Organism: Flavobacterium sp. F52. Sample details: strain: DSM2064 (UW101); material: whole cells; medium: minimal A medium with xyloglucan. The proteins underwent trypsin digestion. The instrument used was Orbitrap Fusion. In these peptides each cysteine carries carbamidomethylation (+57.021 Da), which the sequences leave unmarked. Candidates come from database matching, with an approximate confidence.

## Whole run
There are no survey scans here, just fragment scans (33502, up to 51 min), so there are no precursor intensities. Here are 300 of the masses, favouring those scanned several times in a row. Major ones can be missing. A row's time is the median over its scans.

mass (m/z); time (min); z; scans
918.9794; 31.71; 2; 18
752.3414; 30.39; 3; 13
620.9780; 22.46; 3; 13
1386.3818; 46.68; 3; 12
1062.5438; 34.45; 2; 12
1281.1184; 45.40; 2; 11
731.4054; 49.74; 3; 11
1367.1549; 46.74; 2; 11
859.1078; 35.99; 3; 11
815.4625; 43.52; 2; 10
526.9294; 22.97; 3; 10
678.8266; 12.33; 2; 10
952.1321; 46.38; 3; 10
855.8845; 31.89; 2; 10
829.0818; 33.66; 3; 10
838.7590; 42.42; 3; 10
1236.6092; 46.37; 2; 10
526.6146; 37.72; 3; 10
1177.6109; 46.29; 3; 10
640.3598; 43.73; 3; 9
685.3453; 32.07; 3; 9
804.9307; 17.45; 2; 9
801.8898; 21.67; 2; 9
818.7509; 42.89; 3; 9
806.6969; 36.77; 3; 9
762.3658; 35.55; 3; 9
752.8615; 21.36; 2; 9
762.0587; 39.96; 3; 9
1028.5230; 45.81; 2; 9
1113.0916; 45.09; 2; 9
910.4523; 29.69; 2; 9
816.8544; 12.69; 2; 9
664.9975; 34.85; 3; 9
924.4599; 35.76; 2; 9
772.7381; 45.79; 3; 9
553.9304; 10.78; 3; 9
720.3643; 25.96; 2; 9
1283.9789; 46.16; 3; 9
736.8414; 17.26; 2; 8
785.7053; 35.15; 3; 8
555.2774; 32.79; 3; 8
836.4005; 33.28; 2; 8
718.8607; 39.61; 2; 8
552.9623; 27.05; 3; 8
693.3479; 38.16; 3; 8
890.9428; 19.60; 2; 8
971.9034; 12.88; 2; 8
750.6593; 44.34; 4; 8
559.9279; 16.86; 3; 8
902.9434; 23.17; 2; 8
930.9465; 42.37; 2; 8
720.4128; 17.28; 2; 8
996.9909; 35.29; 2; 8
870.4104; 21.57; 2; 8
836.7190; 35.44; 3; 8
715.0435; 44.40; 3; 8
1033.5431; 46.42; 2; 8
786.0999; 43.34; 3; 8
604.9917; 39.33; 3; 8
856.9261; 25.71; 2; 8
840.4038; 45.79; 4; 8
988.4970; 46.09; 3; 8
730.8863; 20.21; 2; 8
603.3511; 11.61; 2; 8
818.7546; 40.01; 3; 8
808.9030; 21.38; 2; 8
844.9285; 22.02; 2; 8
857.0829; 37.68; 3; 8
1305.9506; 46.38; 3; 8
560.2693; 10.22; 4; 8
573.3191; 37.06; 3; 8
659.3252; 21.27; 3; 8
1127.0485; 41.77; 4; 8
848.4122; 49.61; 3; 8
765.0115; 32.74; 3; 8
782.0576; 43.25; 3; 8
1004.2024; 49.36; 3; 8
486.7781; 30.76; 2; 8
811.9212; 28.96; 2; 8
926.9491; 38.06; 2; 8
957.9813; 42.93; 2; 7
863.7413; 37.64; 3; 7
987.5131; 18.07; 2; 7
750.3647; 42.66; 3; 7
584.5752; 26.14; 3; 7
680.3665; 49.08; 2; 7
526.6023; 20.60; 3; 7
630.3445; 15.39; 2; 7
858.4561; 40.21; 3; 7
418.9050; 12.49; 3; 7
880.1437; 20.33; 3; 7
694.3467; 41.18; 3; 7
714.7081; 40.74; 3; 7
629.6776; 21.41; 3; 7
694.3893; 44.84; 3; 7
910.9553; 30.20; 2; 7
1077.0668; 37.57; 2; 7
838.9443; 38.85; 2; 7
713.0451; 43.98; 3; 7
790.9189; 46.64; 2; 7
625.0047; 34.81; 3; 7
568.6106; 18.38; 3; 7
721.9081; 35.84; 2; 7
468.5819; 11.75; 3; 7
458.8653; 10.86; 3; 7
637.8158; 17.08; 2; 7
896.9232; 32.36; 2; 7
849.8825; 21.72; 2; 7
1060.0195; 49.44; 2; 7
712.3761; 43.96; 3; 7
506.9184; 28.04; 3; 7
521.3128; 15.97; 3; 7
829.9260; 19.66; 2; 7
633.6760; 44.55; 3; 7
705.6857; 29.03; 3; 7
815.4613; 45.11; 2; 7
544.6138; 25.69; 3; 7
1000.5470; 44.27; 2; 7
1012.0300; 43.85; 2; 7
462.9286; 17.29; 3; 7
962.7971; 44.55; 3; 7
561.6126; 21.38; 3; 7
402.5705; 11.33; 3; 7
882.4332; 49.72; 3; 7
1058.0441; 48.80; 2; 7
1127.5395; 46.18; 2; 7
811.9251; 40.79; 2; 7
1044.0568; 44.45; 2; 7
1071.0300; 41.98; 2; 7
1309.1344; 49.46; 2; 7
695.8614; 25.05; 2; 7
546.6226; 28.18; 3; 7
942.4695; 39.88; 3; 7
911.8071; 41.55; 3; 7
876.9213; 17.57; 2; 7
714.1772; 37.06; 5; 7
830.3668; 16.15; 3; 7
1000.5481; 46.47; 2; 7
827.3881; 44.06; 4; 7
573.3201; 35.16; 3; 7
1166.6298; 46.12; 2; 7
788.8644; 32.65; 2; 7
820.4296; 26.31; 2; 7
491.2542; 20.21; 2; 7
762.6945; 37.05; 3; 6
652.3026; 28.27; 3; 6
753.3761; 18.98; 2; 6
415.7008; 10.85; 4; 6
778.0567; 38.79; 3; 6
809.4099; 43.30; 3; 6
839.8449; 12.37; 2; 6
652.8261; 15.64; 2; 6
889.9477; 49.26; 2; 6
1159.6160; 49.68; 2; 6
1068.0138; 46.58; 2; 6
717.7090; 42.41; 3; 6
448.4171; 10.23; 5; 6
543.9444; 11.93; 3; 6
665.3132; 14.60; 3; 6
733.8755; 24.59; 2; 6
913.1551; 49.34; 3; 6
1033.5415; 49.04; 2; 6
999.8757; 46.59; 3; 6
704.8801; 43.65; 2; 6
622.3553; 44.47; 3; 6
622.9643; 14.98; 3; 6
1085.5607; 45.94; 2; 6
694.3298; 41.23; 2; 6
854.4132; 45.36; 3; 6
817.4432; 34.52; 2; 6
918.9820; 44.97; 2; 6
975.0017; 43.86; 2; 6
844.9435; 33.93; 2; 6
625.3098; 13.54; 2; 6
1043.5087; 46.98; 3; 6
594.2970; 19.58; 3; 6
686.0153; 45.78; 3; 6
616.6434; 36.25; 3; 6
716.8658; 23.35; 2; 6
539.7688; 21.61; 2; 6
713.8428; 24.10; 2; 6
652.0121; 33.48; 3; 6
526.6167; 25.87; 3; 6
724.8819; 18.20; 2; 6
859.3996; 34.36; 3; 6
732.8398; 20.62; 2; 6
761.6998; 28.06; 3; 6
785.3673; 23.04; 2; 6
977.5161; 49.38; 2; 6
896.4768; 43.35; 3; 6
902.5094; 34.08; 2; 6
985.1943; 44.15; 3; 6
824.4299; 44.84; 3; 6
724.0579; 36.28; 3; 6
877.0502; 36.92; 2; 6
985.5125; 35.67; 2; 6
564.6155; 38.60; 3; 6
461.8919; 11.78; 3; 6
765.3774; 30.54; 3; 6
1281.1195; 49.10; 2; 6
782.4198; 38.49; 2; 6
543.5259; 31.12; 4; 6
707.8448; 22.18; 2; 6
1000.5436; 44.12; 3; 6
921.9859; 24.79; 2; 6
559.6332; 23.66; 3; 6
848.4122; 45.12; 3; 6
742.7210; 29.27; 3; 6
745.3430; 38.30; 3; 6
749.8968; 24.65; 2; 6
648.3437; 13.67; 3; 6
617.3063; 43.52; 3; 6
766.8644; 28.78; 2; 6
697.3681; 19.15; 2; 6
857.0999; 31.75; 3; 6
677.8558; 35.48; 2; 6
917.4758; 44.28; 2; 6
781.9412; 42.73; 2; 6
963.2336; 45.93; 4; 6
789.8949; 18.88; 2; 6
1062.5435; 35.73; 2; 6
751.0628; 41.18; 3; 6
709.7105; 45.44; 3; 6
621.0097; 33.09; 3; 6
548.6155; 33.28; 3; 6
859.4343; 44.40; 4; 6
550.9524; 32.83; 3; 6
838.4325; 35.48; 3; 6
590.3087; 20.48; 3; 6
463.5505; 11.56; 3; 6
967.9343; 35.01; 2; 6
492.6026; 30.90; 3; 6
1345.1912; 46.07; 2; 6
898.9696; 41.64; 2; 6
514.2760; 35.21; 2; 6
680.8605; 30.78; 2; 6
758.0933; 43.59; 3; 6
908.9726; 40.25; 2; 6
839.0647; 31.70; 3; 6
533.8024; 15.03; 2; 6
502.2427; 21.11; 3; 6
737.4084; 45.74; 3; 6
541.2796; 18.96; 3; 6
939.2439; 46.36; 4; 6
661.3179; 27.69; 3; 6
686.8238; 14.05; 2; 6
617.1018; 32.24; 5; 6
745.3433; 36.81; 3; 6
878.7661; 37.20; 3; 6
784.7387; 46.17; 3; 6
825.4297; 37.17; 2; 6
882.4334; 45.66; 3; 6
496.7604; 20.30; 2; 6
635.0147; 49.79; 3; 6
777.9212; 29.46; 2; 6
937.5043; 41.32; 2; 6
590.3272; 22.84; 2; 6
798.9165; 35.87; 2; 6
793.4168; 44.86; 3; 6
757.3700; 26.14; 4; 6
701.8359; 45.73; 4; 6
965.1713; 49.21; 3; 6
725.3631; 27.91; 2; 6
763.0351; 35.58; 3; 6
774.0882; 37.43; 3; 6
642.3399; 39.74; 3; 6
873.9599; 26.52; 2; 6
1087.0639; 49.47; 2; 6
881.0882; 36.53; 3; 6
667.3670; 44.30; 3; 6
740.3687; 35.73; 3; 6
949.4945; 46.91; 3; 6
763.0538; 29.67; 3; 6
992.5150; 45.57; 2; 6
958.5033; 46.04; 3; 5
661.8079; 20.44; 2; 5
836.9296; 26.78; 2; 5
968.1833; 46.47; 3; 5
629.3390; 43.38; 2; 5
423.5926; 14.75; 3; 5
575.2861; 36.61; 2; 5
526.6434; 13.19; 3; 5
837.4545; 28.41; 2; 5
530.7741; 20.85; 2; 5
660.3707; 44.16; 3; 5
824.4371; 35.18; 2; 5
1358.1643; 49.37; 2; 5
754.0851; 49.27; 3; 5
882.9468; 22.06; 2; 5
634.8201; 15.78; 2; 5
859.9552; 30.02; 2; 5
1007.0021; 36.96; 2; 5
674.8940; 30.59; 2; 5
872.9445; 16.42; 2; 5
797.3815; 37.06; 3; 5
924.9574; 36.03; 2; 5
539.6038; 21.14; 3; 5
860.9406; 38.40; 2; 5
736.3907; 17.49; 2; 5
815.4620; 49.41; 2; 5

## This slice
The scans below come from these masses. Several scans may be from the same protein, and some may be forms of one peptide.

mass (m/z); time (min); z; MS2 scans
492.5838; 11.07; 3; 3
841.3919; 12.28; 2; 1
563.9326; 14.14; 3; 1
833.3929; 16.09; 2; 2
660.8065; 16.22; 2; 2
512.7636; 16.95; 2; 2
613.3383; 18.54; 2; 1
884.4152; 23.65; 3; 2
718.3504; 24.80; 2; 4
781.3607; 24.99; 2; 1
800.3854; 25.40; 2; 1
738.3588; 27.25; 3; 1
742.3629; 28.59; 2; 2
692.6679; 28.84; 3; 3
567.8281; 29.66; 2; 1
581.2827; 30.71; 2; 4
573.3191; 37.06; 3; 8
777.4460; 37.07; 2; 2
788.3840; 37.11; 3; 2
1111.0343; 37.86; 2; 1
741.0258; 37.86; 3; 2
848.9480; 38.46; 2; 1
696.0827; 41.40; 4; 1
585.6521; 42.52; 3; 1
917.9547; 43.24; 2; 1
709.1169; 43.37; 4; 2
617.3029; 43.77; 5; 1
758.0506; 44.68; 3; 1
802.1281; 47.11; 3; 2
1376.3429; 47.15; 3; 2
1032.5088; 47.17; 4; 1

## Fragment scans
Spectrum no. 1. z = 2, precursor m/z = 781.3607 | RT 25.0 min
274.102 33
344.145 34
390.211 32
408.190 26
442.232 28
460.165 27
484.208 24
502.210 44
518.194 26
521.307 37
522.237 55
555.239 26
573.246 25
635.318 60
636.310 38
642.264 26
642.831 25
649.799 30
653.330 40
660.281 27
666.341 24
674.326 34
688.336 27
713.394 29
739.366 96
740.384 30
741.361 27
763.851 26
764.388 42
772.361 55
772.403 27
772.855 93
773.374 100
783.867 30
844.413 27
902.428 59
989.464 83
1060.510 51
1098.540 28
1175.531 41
Sequence: ASDLDASYSYVNTR, probability 99%
Fragment annotation: [(274.102, "b3+"), (344.145, "DLD internal"), (390.211, "y3+"), (484.208, "b5-H2O+"), (502.210, "b5+"), (522.237, "y9-NH3++"), (555.239, "b6-H2O+"), (573.246, "b6+"), (635.318, "y5-NH3+"), (636.310, "y11-NH3++"), (642.264, "b7-H2O+"), (660.281, "b7+"), (739.366, "y6+"), (772.361, "prec-H2O++"), (772.855, "prec-NH3++"), (902.428, "y7+"), (989.464, "y8+"), (1060.510, "y9+"), (1175.531, "y10+")]

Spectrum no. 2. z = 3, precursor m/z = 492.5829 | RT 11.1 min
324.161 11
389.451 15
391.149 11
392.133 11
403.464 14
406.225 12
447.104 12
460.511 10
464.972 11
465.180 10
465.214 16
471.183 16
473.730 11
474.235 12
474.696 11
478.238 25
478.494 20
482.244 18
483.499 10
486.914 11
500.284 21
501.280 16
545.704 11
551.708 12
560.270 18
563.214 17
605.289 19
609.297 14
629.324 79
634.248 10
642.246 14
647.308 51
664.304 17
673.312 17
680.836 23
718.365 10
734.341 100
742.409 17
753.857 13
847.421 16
Sequence: KVSNAEISSEQQR, probability 90%
Fragment annotation: [(324.161, "y5++"), (406.225, "b8-H2O++"), (486.914, "prec-NH3+++"), (500.284, "b5+"), (560.270, "y4+"), (629.324, "b6+"), (647.308, "y5+"), (734.341, "y6+"), (742.409, "b7+"), (847.421, "y7+")]

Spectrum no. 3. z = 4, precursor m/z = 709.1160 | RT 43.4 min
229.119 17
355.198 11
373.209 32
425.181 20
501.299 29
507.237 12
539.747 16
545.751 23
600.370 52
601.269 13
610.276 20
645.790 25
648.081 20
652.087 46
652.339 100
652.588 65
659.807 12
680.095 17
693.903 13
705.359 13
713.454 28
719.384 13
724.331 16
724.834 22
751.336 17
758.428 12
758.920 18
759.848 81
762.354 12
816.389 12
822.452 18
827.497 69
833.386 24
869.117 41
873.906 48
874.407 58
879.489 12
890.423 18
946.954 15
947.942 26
Sequence: VEPHDTHFNLQEALDFINLVKPEK, probability 99%
Fragment annotation: [(229.119, "b2+"), (355.198, "y3-H2O+"), (373.209, "y3+"), (501.299, "y4+"), (600.370, "y5+"), (652.087, "y22++++"), (652.339, "y22++++ isotope"), (652.588, "y22++++ 2nd isotope"), (659.807, "b11++"), (693.903, "y12++"), (713.454, "y6+"), (724.331, "b12++"), (724.834, "b12++ isotope"), (751.336, "b13-NH3++"), (758.428, "y13++"), (759.848, "b13++"), (816.389, "b14++"), (822.452, "y14++"), (827.497, "y7+"), (869.117, "y22+++"), (873.906, "b15++"), (874.407, "b15++ isotope")]

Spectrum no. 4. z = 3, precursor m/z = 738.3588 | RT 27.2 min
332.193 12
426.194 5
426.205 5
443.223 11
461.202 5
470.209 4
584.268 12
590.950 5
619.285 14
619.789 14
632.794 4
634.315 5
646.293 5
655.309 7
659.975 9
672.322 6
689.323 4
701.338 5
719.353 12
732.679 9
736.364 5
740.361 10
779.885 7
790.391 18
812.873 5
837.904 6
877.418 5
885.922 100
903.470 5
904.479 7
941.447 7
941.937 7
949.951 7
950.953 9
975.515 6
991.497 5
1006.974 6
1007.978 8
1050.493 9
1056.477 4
Sequence: LSNQPDSGFYLHNHDDLIK, probability 90%
Fragment annotation: [(426.194, "b4-NH3+"), (443.223, "b4+"), (634.315, "y10++"), (655.309, "b6+"), (732.679, "prec-NH3+++"), (736.364, "y12++"), (779.885, "y13++"), (877.418, "y15-NH3++"), (885.922, "y15++"), (941.447, "y16-NH3++"), (949.951, "y16++"), (991.497, "y8+"), (1006.974, "y17++"), (1050.493, "y18++")]

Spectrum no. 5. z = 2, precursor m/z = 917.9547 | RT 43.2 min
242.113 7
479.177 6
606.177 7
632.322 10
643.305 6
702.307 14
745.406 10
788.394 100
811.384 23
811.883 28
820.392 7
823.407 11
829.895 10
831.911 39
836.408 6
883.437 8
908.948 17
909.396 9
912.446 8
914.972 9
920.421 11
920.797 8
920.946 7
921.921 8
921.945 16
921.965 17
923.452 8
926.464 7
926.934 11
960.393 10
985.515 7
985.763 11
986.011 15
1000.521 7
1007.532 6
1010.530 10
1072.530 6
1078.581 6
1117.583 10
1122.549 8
Sequence: ATSPTNFEEIINEIEK, probability 90%
Fragment annotation: [(242.113, "b3-H2O+"), (632.322, "y5+"), (702.307, "b7-NH3+"), (745.406, "y6+"), (788.394, "y13++"), (823.407, "y14-NH3++"), (831.911, "y14++"), (908.948, "prec-H2O++"), (960.393, "b9-NH3+")]

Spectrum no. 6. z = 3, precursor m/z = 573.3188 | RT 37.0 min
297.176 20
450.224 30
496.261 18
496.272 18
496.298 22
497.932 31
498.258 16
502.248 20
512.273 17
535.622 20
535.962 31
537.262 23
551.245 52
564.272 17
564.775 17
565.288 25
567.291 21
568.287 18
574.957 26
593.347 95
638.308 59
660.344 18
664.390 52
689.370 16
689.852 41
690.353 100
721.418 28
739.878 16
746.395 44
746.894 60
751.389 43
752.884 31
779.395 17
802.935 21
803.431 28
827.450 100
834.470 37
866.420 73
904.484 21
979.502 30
Sequence: LLIHEDIYDKFIAK, probability 90%
Fragment annotation: [(497.932, "y12+++"), (535.622, "y13+++"), (535.962, "y13+++ isotope"), (689.852, "y11++"), (721.418, "y6+"), (746.395, "y12++"), (746.894, "y12++ isotope"), (802.935, "y13++"), (803.431, "y13++ isotope"), (834.470, "b7+")]

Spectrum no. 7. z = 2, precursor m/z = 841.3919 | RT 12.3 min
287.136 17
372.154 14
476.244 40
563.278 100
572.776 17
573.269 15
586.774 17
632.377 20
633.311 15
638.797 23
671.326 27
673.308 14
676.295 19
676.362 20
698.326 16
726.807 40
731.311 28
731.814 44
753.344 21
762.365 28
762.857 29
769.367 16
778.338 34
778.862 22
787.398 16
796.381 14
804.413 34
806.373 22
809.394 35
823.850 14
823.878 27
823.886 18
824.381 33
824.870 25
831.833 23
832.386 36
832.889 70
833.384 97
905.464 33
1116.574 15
Sequence: ASGAGGTGM[Oxidation]ATQISSQNK, probability 90%
Fragment annotation: [(287.136, "b4+"), (476.244, "y4+"), (563.278, "y5+"), (676.362, "y6+"), (698.326, "y14++"), (753.344, "y16-H2O++"), (762.365, "y16++"), (787.398, "y7-NH3+"), (804.413, "y7+"), (809.394, "prec-CH4SO++"), (832.386, "prec-H2O++"), (832.889, "prec-NH3++"), (833.384, "prec-NH3++ isotope"), (905.464, "y8+")]

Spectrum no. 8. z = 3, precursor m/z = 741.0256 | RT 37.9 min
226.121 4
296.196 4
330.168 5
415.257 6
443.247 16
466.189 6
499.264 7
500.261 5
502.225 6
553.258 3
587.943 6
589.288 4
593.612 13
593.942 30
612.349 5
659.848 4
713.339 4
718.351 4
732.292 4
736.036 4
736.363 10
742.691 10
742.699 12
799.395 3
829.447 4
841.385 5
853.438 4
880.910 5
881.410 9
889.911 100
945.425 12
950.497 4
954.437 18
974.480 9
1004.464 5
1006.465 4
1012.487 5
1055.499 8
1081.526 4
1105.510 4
Sequence: LSIEPGAEFTATCTMLTHNK, probability 90%
Fragment annotation: [(296.196, "b3-H2O+"), (415.257, "a4+"), (443.247, "b4+"), (499.264, "y4+"), (502.225, "PGAEF internal"), (553.258, "y9++"), (612.349, "y5+"), (841.385, "y15++"), (880.910, "y16-H2O++"), (881.410, "y16-NH3++"), (889.911, "y16++"), (945.425, "y17-H2O++"), (954.437, "y17++"), (1004.464, "y8+"), (1105.510, "y9+")]

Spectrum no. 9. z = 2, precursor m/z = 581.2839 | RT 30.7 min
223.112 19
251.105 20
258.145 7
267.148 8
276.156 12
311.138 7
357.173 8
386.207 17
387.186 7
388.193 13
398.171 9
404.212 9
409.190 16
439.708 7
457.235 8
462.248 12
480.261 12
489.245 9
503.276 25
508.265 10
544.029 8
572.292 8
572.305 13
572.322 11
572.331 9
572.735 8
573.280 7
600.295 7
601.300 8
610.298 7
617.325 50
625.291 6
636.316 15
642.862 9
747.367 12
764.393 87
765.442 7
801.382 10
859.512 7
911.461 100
Sequence: SYFFNVQEK, probability 99%
Fragment annotation: [(223.112, "a2+"), (251.105, "b2+"), (258.145, "y2-H2O+"), (276.156, "y2+"), (311.138, "YF internal"), (386.207, "y3-H2O+"), (387.186, "y3-NH3+"), (398.171, "b3+"), (404.212, "y3+"), (409.190, "FFN internal"), (489.245, "FNVQ internal"), (503.276, "y4+"), (600.295, "y5-NH3+"), (617.325, "y5+"), (747.367, "y6-NH3+"), (764.393, "y6+"), (911.461, "y7+")]

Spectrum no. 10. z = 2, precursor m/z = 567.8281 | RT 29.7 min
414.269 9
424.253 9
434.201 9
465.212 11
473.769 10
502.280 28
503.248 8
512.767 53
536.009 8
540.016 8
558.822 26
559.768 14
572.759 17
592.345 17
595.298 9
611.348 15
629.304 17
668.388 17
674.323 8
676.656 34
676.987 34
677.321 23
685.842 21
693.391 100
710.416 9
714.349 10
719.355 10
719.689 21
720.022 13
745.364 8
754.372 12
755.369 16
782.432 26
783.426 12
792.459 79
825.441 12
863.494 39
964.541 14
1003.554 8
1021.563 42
Sequence: IGTAVTNFAIK, probability 85%; else IGTAVTNFALK, probability 15%
Fragment annotation for the leading candidate: [(424.253, "b5-H2O+"), (434.201, "TNFA internal"), (473.769, "y9-H2O++"), (502.280, "y10-H2O++"), (558.822, "prec-H2O++"), (592.345, "y5+"), (693.391, "y6+"), (792.459, "y7+"), (863.494, "y8+"), (964.541, "y9+"), (1003.554, "y10-H2O+"), (1021.563, "y10+")]

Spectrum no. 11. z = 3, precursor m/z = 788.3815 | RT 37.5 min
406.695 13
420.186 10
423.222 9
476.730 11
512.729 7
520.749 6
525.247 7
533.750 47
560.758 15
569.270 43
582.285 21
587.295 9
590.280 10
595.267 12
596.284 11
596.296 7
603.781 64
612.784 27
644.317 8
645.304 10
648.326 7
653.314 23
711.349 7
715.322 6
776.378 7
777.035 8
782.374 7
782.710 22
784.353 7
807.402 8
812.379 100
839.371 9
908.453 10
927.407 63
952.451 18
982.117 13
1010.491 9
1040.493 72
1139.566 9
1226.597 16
Sequence: TITHEPCLNASVIDPEYFEK, probability 99%
Fragment annotation: [(406.695, "y6++"), (420.186, "b7++"), (423.222, "y3+"), (476.730, "b8++"), (520.749, "y8++"), (533.750, "b9++"), (560.758, "b10-NH3++"), (569.270, "b10++"), (582.285, "b5+"), (603.781, "b11-H2O++"), (612.784, "b11++"), (653.314, "b12-H2O++"), (715.322, "y5+"), (776.378, "b14++"), (782.374, "prec-H2O+++"), (812.379, "y6+"), (839.371, "b7+"), (927.407, "y7+"), (952.451, "b8+"), (1040.493, "y8+"), (1139.566, "y9+"), (1226.597, "y10+")]

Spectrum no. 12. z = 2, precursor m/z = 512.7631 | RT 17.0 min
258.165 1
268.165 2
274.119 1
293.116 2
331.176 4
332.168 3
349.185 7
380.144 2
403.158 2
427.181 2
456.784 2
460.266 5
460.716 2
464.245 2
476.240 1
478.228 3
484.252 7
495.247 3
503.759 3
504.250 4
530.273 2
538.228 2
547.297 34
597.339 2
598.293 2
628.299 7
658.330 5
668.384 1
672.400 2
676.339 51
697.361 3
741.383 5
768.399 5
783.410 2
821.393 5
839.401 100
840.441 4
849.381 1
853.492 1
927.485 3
Sequence: GKYESWVR, probability 99%
Fragment annotation: [(274.119, "SW internal"), (331.176, "b3-H2O+"), (349.185, "b3+"), (380.144, "YES internal"), (403.158, "ESW internal"), (460.266, "y3+"), (478.228, "b4+"), (484.252, "y7++"), (503.759, "prec-H2O++"), (504.250, "prec-NH3++"), (530.273, "y4-NH3+"), (547.297, "y4+"), (658.330, "y5-H2O+"), (676.339, "y5+"), (821.393, "y6-H2O+"), (839.401, "y6+")]

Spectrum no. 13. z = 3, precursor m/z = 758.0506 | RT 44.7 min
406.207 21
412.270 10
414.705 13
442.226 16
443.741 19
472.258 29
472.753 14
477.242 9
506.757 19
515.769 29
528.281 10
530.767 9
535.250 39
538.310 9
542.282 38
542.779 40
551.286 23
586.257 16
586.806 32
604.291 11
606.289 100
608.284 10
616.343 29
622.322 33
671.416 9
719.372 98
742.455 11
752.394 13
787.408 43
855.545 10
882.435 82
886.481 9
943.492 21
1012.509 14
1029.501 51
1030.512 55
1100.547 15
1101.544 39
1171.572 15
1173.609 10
Sequence: AIVQGFGNVGSAAAFYLAEMGAK, probability 99%
Fragment annotation: [(406.207, "y4+"), (535.250, "y5+"), (606.289, "y6+"), (616.343, "b6+"), (719.372, "y7+"), (787.408, "b8+"), (882.435, "y8+"), (886.481, "b9+"), (943.492, "b10+"), (1012.509, "b11-H2O+"), (1029.501, "y9+"), (1030.512, "b11+"), (1100.547, "y10+"), (1171.572, "y11+")]

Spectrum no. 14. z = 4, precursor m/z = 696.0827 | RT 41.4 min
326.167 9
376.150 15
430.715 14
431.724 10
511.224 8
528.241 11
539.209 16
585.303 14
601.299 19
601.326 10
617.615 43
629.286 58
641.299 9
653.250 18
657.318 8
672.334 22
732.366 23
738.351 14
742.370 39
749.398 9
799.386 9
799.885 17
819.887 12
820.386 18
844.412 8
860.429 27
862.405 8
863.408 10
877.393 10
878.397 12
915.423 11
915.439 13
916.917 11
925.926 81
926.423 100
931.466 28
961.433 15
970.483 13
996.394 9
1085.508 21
Sequence: MKPDLFQAPDYYNLDDLLTDEHK, probability 99%
Fragment annotation: [(326.167, "PDL internal"), (376.150, "PDY internal"), (430.715, "b7++"), (528.241, "y4+"), (539.209, "PDYY internal"), (585.303, "b5+"), (601.299, "PDLFQ internal"), (617.615, "y15+++"), (629.286, "y5+"), (641.299, "y16+++"), (653.250, "PDYYN internal"), (672.334, "PDLFQA internal"), (732.366, "b6+"), (738.351, "y12++"), (742.370, "y6+"), (819.887, "y13++"), (820.386, "y13++ isotope"), (860.429, "b7+"), (877.393, "y14++"), (916.917, "y15-H2O++"), (925.926, "y15++"), (926.423, "y15++ isotope"), (931.466, "b8+"), (961.433, "y16++"), (970.483, "y8+"), (1085.508, "y9+")]

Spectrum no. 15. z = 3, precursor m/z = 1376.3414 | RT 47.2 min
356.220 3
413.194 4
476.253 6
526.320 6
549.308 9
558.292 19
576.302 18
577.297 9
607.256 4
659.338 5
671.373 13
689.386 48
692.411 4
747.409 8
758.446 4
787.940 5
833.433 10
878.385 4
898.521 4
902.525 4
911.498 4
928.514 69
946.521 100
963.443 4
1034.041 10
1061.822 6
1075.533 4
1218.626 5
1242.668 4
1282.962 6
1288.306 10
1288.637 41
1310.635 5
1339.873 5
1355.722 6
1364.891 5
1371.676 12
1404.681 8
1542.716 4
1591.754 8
Sequence: YTPTLLGSIPFMGEAEAAEVVEAANAAYDKGQGLWPTMK, probability 60%
Fragment annotation: [(476.253, "y4+"), (558.292, "b5-H2O+"), (576.302, "b5+"), (671.373, "b6-H2O+"), (689.386, "b6+"), (833.433, "b8+"), (928.514, "b9-H2O+"), (946.521, "b9+"), (1288.306, "y37+++"), (1288.637, "y37+++ isotope"), (1310.635, "y25++"), (1542.716, "y29++")]

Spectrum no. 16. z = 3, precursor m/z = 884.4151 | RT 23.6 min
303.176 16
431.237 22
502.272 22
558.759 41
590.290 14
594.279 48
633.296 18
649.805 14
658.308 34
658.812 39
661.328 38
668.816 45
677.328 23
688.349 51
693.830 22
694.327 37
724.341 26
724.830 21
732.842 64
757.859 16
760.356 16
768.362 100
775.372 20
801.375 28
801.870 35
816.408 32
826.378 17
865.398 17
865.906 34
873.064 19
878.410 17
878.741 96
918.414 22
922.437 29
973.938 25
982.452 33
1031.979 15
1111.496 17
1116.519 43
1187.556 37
Sequence: not identified

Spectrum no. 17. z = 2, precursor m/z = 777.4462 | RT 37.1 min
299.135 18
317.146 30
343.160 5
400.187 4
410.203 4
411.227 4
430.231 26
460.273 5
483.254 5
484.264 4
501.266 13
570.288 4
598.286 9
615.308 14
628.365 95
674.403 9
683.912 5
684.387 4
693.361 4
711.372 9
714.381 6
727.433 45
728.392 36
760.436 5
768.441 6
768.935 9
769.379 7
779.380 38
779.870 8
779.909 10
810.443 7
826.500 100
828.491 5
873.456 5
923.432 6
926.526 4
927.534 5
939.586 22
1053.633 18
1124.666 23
Sequence: STQIANIVVPAEIAK, probability 99%
Fragment annotation: [(299.135, "b3-H2O+"), (317.146, "b3+"), (430.231, "b4+"), (460.273, "y4+"), (483.254, "b5-H2O+"), (501.266, "b5+"), (598.286, "b6-NH3+"), (615.308, "b6+"), (628.365, "y6+"), (674.403, "y13-H2O++"), (711.372, "b7-NH3+"), (727.433, "y7+"), (728.392, "b7+"), (768.441, "prec-H2O++"), (768.935, "prec-NH3++"), (826.500, "y8+"), (926.526, "b9+"), (927.534, "b9+ isotope"), (939.586, "y9+"), (1053.633, "y10+"), (1124.666, "y11+")]

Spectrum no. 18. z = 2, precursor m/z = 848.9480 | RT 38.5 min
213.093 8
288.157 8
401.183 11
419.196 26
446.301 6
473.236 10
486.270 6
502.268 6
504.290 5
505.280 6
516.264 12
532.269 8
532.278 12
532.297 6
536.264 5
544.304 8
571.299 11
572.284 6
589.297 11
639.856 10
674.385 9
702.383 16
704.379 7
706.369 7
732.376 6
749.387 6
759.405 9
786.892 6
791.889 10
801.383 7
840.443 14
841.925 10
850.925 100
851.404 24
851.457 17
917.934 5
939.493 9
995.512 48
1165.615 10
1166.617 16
Sequence: SLSMLGIGSQNYTVVK, probability 99%
Fragment annotation: [(288.157, "b3+"), (401.183, "b4-H2O+"), (419.196, "b4+"), (446.301, "y4+"), (532.278, "b5+"), (571.299, "b6-H2O+"), (589.297, "b6+"), (639.856, "y12++"), (674.385, "a7+"), (702.383, "b7+"), (706.369, "y6-NH3+"), (759.405, "b8+"), (840.443, "prec-NH3++"), (851.457, "y7+"), (995.512, "y9+"), (1165.615, "y11+")]

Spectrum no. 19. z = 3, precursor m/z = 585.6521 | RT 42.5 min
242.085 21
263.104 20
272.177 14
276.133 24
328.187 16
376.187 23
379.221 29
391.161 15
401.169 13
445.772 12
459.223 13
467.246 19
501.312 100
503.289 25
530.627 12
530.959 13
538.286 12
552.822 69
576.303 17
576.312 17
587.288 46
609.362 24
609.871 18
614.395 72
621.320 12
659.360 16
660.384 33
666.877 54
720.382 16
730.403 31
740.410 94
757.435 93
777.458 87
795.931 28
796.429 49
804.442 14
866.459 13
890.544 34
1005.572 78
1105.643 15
Sequence: FQFDIVDLYITKPR, probability 99%
Fragment annotation: [(263.104, "FD internal"), (276.133, "b2+"), (328.187, "DIV internal"), (376.187, "FDI internal"), (391.161, "QFD internal"), (445.772, "y7++"), (501.312, "y4+"), (503.289, "y8++"), (552.822, "y9++"), (609.362, "y10++"), (614.395, "y5+"), (666.877, "y11++"), (740.410, "y12++"), (777.458, "y6+"), (795.931, "y13-NH3++"), (796.429, "y13-NH3++ isotope"), (804.442, "y13++"), (890.544, "y7+"), (1005.572, "y8+")]

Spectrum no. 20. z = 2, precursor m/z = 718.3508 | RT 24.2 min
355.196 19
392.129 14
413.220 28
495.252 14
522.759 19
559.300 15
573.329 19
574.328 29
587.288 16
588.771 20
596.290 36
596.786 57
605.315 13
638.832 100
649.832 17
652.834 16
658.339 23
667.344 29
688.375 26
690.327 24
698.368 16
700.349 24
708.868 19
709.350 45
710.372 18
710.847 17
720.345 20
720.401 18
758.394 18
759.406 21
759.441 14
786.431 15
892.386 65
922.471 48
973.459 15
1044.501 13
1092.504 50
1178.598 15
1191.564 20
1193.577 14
Sequence: MIVSLSDHYQSR, probability 90%
Fragment annotation: [(413.220, "b4-H2O+"), (587.288, "y10-H2O++"), (596.290, "y10++"), (652.834, "y11++"), (690.327, "y5+"), (709.350, "prec-H2O++"), (892.386, "y7+"), (1092.504, "y9+"), (1191.564, "y10+")]

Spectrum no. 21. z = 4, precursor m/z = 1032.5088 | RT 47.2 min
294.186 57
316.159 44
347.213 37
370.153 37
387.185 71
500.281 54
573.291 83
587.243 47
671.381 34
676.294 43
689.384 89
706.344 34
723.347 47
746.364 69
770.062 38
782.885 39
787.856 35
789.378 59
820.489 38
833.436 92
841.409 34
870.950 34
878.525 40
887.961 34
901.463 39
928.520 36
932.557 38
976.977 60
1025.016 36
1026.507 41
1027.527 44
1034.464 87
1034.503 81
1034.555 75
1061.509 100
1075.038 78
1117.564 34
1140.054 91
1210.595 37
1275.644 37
Sequence: YTPTLLGSIPFMGEAEAAEVVEAANAAYDKGQGLWPTMK, probability 60%
Fragment annotation: [(671.381, "b6-H2O+"), (689.384, "b6+"), (833.436, "b8+"), (928.520, "b9-H2O+"), (1075.038, "y20++"), (1210.595, "y23++")]

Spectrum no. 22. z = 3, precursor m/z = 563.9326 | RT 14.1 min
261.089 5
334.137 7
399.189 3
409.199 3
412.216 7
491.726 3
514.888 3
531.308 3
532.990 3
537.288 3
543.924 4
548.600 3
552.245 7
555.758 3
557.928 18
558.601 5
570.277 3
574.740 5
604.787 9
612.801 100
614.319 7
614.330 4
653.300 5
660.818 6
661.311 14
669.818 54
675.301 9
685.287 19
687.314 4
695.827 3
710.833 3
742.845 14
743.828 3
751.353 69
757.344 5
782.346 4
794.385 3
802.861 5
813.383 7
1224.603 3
Sequence: STYNPSNLKDEEHR, probability 90%
Fragment annotation: [(334.137, "b3-H2O+"), (412.216, "PSNL internal"), (552.245, "y4-H2O+"), (555.758, "y9-NH3++"), (557.928, "prec-H2O+++"), (612.801, "y10++"), (660.818, "y11-H2O++"), (661.311, "y11-NH3++"), (669.818, "y11++"), (685.287, "y5+"), (742.845, "y12-NH3++"), (751.353, "y12++"), (813.383, "y6+"), (1224.603, "y10+")]

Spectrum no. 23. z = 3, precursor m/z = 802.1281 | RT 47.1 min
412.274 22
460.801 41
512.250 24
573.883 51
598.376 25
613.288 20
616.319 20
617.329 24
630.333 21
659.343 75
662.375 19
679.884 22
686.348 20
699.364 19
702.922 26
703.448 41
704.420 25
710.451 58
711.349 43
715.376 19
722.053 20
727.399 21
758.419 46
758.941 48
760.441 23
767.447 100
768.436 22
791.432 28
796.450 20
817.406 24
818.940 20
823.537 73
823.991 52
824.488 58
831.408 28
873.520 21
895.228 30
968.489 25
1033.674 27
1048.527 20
Sequence: KLQVGAILPLIEEEIVQNIER, probability 90%
Fragment annotation: [(412.274, "b8++"), (460.801, "b9++"), (573.883, "b11++"), (659.343, "y5+"), (686.348, "y11++"), (702.922, "b13++"), (710.451, "b7+"), (758.419, "y6+"), (758.941, "b14-NH3++"), (767.447, "b14++"), (791.432, "y13++"), (796.450, "prec-NH3+++"), (823.537, "b8+"), (823.991, "b15++"), (824.488, "b15++ isotope"), (873.520, "b16++"), (1033.674, "b10+")]

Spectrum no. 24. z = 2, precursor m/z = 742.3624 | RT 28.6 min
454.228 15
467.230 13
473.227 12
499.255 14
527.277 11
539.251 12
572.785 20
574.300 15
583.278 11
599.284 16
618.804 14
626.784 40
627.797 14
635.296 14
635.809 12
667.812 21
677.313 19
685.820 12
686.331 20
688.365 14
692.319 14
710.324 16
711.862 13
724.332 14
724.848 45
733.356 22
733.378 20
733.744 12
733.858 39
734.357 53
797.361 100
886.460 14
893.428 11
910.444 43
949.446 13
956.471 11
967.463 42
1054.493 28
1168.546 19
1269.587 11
Sequence: ITTNSGISQEMFR, probability 99%
Fragment annotation: [(499.255, "b5-H2O+"), (626.784, "y11-NH3++"), (635.296, "y11++"), (677.313, "y12-NH3++"), (685.820, "y12++"), (692.319, "y5-H2O+"), (710.324, "y5+"), (733.356, "prec-H2O++"), (797.361, "y6+"), (910.444, "y7+"), (949.446, "y8-H2O+"), (967.463, "y8+"), (1054.493, "y9+"), (1168.546, "y10+"), (1269.587, "y11+")]

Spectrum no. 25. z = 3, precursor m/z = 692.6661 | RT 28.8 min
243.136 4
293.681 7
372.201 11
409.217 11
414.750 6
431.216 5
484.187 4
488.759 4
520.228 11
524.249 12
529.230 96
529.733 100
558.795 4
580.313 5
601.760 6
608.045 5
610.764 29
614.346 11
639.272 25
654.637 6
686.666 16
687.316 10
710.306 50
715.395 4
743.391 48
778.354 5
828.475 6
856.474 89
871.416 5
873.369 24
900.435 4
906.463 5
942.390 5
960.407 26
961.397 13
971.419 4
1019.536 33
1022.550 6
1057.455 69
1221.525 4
Sequence: IKGDTVEIYPSYADDAYR, probability 99%
Fragment annotation: [(372.201, "b7++"), (409.217, "y3+"), (520.228, "y9-H2O++"), (524.249, "y4+"), (529.230, "y9++"), (529.733, "y9++ isotope"), (558.795, "b10++"), (601.760, "y10-H2O++"), (610.764, "y10++"), (614.346, "b6+"), (639.272, "y5+"), (686.666, "prec-H2O+++"), (710.306, "y6+"), (715.395, "a7+"), (743.391, "b7+"), (828.475, "a8+"), (856.474, "b8+"), (873.369, "y7+"), (942.390, "y8-H2O+"), (960.407, "y8+"), (1019.536, "b9+"), (1057.455, "y9+")]

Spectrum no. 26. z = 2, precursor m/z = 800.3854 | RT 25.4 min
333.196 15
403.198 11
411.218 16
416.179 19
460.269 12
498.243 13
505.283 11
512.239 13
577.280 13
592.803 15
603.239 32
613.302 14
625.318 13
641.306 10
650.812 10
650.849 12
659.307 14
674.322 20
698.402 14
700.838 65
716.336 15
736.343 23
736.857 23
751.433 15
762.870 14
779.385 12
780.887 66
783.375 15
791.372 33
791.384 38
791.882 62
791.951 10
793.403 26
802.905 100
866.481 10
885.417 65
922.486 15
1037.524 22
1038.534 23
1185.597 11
Sequence: GAATDFDGNYKIEAK, probability 99%
Fragment annotation: [(416.179, "b5+"), (460.269, "y4+"), (592.803, "y10++"), (641.306, "y11-H2O++"), (700.838, "y12++"), (736.343, "y13++"), (751.433, "y6+"), (762.870, "y14-H2O++"), (791.384, "prec-H2O++"), (791.882, "prec-NH3++"), (922.486, "y8+"), (1037.524, "y9+"), (1038.534, "y9+ isotope")]

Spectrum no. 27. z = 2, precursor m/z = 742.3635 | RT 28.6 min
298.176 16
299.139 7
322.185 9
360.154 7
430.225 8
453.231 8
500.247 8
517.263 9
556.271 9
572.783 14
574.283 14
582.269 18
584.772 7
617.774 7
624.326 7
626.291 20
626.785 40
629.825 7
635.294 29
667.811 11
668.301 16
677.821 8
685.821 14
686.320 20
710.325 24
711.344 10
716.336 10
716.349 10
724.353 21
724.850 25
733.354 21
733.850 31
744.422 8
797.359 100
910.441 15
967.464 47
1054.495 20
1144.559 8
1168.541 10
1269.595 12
The same precursor as scan 24 and at about the same time. Shared peaks include that scan's y6+, y7+, y8+, y9+, y10+, y11+, y11++ and y12++.
Sequence: ITTNSGISQEMFR, probability 99%
Fragment annotation: [(298.176, "b3-H2O+"), (322.185, "y2+"), (430.225, "b4+"), (453.231, "y3+"), (517.263, "b5+"), (556.271, "b6-H2O+"), (574.283, "b6+"), (582.269, "y4+"), (584.772, "y10++"), (626.291, "y11-H2O++"), (626.785, "y11-NH3++"), (635.294, "y11++"), (685.821, "y12++"), (686.320, "y12++ isotope"), (710.325, "y5+"), (733.354, "prec-H2O++"), (733.850, "prec-NH3++"), (797.359, "y6+"), (910.441, "y7+"), (967.464, "y8+"), (1054.495, "y9+"), (1168.541, "y10+"), (1269.595, "y11+")]

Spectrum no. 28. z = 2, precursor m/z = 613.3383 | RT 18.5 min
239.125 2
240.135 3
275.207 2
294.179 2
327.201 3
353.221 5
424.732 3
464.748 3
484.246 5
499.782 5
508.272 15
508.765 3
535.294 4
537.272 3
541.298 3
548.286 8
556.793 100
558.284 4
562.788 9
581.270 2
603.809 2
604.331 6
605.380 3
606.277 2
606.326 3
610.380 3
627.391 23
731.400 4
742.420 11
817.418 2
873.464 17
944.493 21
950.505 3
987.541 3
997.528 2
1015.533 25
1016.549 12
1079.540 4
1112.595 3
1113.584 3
Sequence: LPAAMDNRPLK, probability 99%
Fragment annotation: [(240.135, "PAA internal"), (353.221, "b4+"), (508.272, "y9++"), (548.286, "y10-NH3++"), (556.793, "y10++"), (581.270, "b6-H2O+"), (604.331, "prec-H2O++"), (627.391, "y5+"), (742.420, "y6+"), (873.464, "y7+"), (944.493, "y8+"), (997.528, "y9-H2O+"), (1015.533, "y9+"), (1112.595, "y10+")]

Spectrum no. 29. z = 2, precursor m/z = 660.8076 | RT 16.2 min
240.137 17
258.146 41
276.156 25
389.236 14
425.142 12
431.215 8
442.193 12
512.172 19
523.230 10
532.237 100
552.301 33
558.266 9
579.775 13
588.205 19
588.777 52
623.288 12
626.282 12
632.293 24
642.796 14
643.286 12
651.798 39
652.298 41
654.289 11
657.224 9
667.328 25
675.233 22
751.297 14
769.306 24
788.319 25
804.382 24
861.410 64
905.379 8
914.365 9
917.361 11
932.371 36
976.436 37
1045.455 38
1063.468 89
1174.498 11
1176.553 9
Sequence: GSLSDGHDYIEK, probability 99%
Fragment annotation: [(240.137, "b3-H2O+"), (258.146, "b3+"), (276.156, "y2+"), (389.236, "y3+"), (425.142, "DGHD internal"), (442.193, "b5-H2O+"), (523.230, "b10++"), (532.237, "y9++"), (552.301, "y4+"), (579.775, "y10-H2O++"), (588.777, "y10++"), (623.288, "y11-H2O++"), (632.293, "y11++"), (651.798, "prec-H2O++"), (652.298, "prec-NH3++"), (654.289, "b7+"), (667.328, "y5+"), (751.297, "b8-H2O+"), (769.306, "b8+"), (804.382, "y6+"), (861.410, "y7+"), (914.365, "b9-H2O+"), (932.371, "b9+"), (976.436, "y8+"), (1045.455, "b10+"), (1063.468, "y9+"), (1174.498, "b11+"), (1176.553, "y10+")]

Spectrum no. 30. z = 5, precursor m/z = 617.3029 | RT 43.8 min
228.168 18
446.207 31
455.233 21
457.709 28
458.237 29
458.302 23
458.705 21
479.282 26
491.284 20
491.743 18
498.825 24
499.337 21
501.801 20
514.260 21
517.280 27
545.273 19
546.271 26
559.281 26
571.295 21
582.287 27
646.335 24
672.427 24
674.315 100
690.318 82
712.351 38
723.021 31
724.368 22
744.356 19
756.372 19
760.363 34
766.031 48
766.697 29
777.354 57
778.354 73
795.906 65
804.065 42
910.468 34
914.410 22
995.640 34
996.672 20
Sequence: AMKDVEIEDDAFKHIEAIIHSMTPGER, probability 99%
Fragment annotation: [(446.207, "b4+"), (457.709, "y8++"), (458.237, "y4+"), (514.260, "y9++"), (517.280, "a5+"), (545.273, "b5+"), (559.281, "y5+"), (646.335, "y17+++"), (674.315, "b6+"), (690.318, "y6+"), (723.021, "y19+++"), (766.031, "y20+++"), (777.354, "y7+"), (795.906, "y14++"), (914.410, "y8+")]

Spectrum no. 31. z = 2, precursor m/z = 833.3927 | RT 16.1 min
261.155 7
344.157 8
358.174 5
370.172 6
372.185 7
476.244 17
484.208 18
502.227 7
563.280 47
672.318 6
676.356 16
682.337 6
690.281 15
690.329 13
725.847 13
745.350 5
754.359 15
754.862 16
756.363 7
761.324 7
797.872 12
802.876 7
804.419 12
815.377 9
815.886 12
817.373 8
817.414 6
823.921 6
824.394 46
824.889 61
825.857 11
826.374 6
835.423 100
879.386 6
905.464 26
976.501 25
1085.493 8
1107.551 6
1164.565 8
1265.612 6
Relative to scan 7, this peptide measures about 16.00 Da lighter. Shared peaks include scan 7's y4+, y5+, y6+, y7+ and y8+. Shifted by that mass, divided by the ion's charge: that scan's y14++ to 690.329, y16++ to 754.359.
Sequence: ASGAGGTGMATQISSQNK, probability 99%
Fragment annotation: [(261.155, "y2+"), (344.157, "b5+"), (372.185, "y3-NH3+"), (476.244, "y4+"), (484.208, "b7-H2O+"), (502.227, "b7+"), (563.280, "y5+"), (676.356, "y6+"), (690.281, "b9+"), (690.329, "y14++"), (725.847, "y15++"), (745.350, "y16-H2O++"), (754.359, "y16++"), (754.862, "y16++ isotope"), (761.324, "b10+"), (797.872, "y17++"), (804.419, "y7+"), (824.394, "prec-H2O++"), (824.889, "prec-NH3++"), (905.464, "y8+"), (976.501, "y9+"), (1085.493, "b13-H2O+"), (1107.551, "y10+"), (1164.565, "y11+"), (1265.612, "y12+")]

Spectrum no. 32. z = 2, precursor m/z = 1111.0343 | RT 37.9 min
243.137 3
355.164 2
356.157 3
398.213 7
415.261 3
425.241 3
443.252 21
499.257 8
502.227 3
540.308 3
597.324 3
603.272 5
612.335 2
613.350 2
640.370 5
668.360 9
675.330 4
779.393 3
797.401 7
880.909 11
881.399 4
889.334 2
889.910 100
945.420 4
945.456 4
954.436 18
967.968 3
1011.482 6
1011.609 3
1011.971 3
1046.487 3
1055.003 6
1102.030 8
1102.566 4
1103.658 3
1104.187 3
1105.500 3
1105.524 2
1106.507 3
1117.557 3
Same neutral mass as scan 8, at another charge and at about the same time. Recurring here: that scan's b4+, y4+, y5+, y9+, y16++ and y17++.
Sequence: LSIEPGAEFTATCTMLTHNK, probability 99%
Fragment annotation: [(355.164, "EPGA internal"), (398.213, "y3+"), (425.241, "b4-H2O+"), (443.252, "b4+"), (499.257, "y4+"), (502.227, "PGAEF internal"), (540.308, "b5+"), (597.324, "b6+"), (603.272, "PGAEFT internal"), (612.335, "y5+"), (640.370, "a7+"), (668.360, "b7+"), (779.393, "b8-H2O+"), (797.401, "b8+"), (880.909, "y16-H2O++"), (881.399, "y16-NH3++"), (889.910, "y16++"), (945.420, "y17-H2O++"), (954.436, "y17++"), (1102.030, "prec-H2O++"), (1105.524, "y9+")]

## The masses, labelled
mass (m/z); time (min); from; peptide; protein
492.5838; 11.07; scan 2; KVSNAEISSEQQR; -
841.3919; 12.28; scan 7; ASGAGGTGM[Oxidation]ATQISSQNK; -
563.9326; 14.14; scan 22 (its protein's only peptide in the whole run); STYNPSNLKDEEHR; DUF6298 domain-containing protein (A0A444VYZ6) (rests on one peptide)
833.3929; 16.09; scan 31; ASGAGGTGMATQISSQNK; -
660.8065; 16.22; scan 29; GSLSDGHDYIEK; murE
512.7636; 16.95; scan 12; GKYESWVR; Susd and RagB outer membrane lipoprotein (A0AAC9GIZ0)
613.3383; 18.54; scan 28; LPAAMDNRPLK; uvrB
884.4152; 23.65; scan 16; not assigned; -
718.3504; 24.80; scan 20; MIVSLSDHYQSR; -
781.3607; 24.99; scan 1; ASDLDASYSYVNTR; -
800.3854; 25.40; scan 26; GAATDFDGNYKIEAK; -
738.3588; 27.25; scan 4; LSNQPDSGFYLHNHDDLIK; -
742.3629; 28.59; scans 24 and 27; ITTNSGISQEMFR; -
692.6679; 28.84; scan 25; IKGDTVEIYPSYADDAYR; -
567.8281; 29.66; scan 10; IGTAVTNFAIK; Proline dehydrogenase (A0A444VYX1)
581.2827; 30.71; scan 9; SYFFNVQEK; DUF4374 domain-containing protein (A0ABY0M261)
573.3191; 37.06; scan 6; LLIHEDIYDKFIAK; -
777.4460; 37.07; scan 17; STQIANIVVPAEIAK; -
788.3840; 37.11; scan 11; TITHEPCLNASVIDPEYFEK; -
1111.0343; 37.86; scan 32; LSIEPGAEFTATCTMLTHNK; -
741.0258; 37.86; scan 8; LSIEPGAEFTATCTMLTHNK; -
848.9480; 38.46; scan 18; SLSMLGIGSQNYTVVK; -
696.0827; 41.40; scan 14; MKPDLFQAPDYYNLDDLLTDEHK; -
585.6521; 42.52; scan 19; FQFDIVDLYITKPR; -
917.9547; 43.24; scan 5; ATSPTNFEEIINEIEK; -
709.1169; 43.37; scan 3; VEPHDTHFNLQEALDFINLVKPEK; -
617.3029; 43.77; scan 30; AMKDVEIEDDAFKHIEAIIHSMTPGER; -
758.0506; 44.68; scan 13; AIVQGFGNVGSAAAFYLAEMGAK; Glutamate dehydrogenase/leucine dehydrogenase (A0ABY0LZF2)
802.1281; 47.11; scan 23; KLQVGAILPLIEEEIVQNIER; -
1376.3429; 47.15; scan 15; YTPTLLGSIPFMGEAEAAEVVEAANAAYDKGQGLWPTMK (uncertain); -
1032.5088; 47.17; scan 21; YTPTLLGSIPFMGEAEAAEVVEAANAAYDKGQGLWPTMK (uncertain); -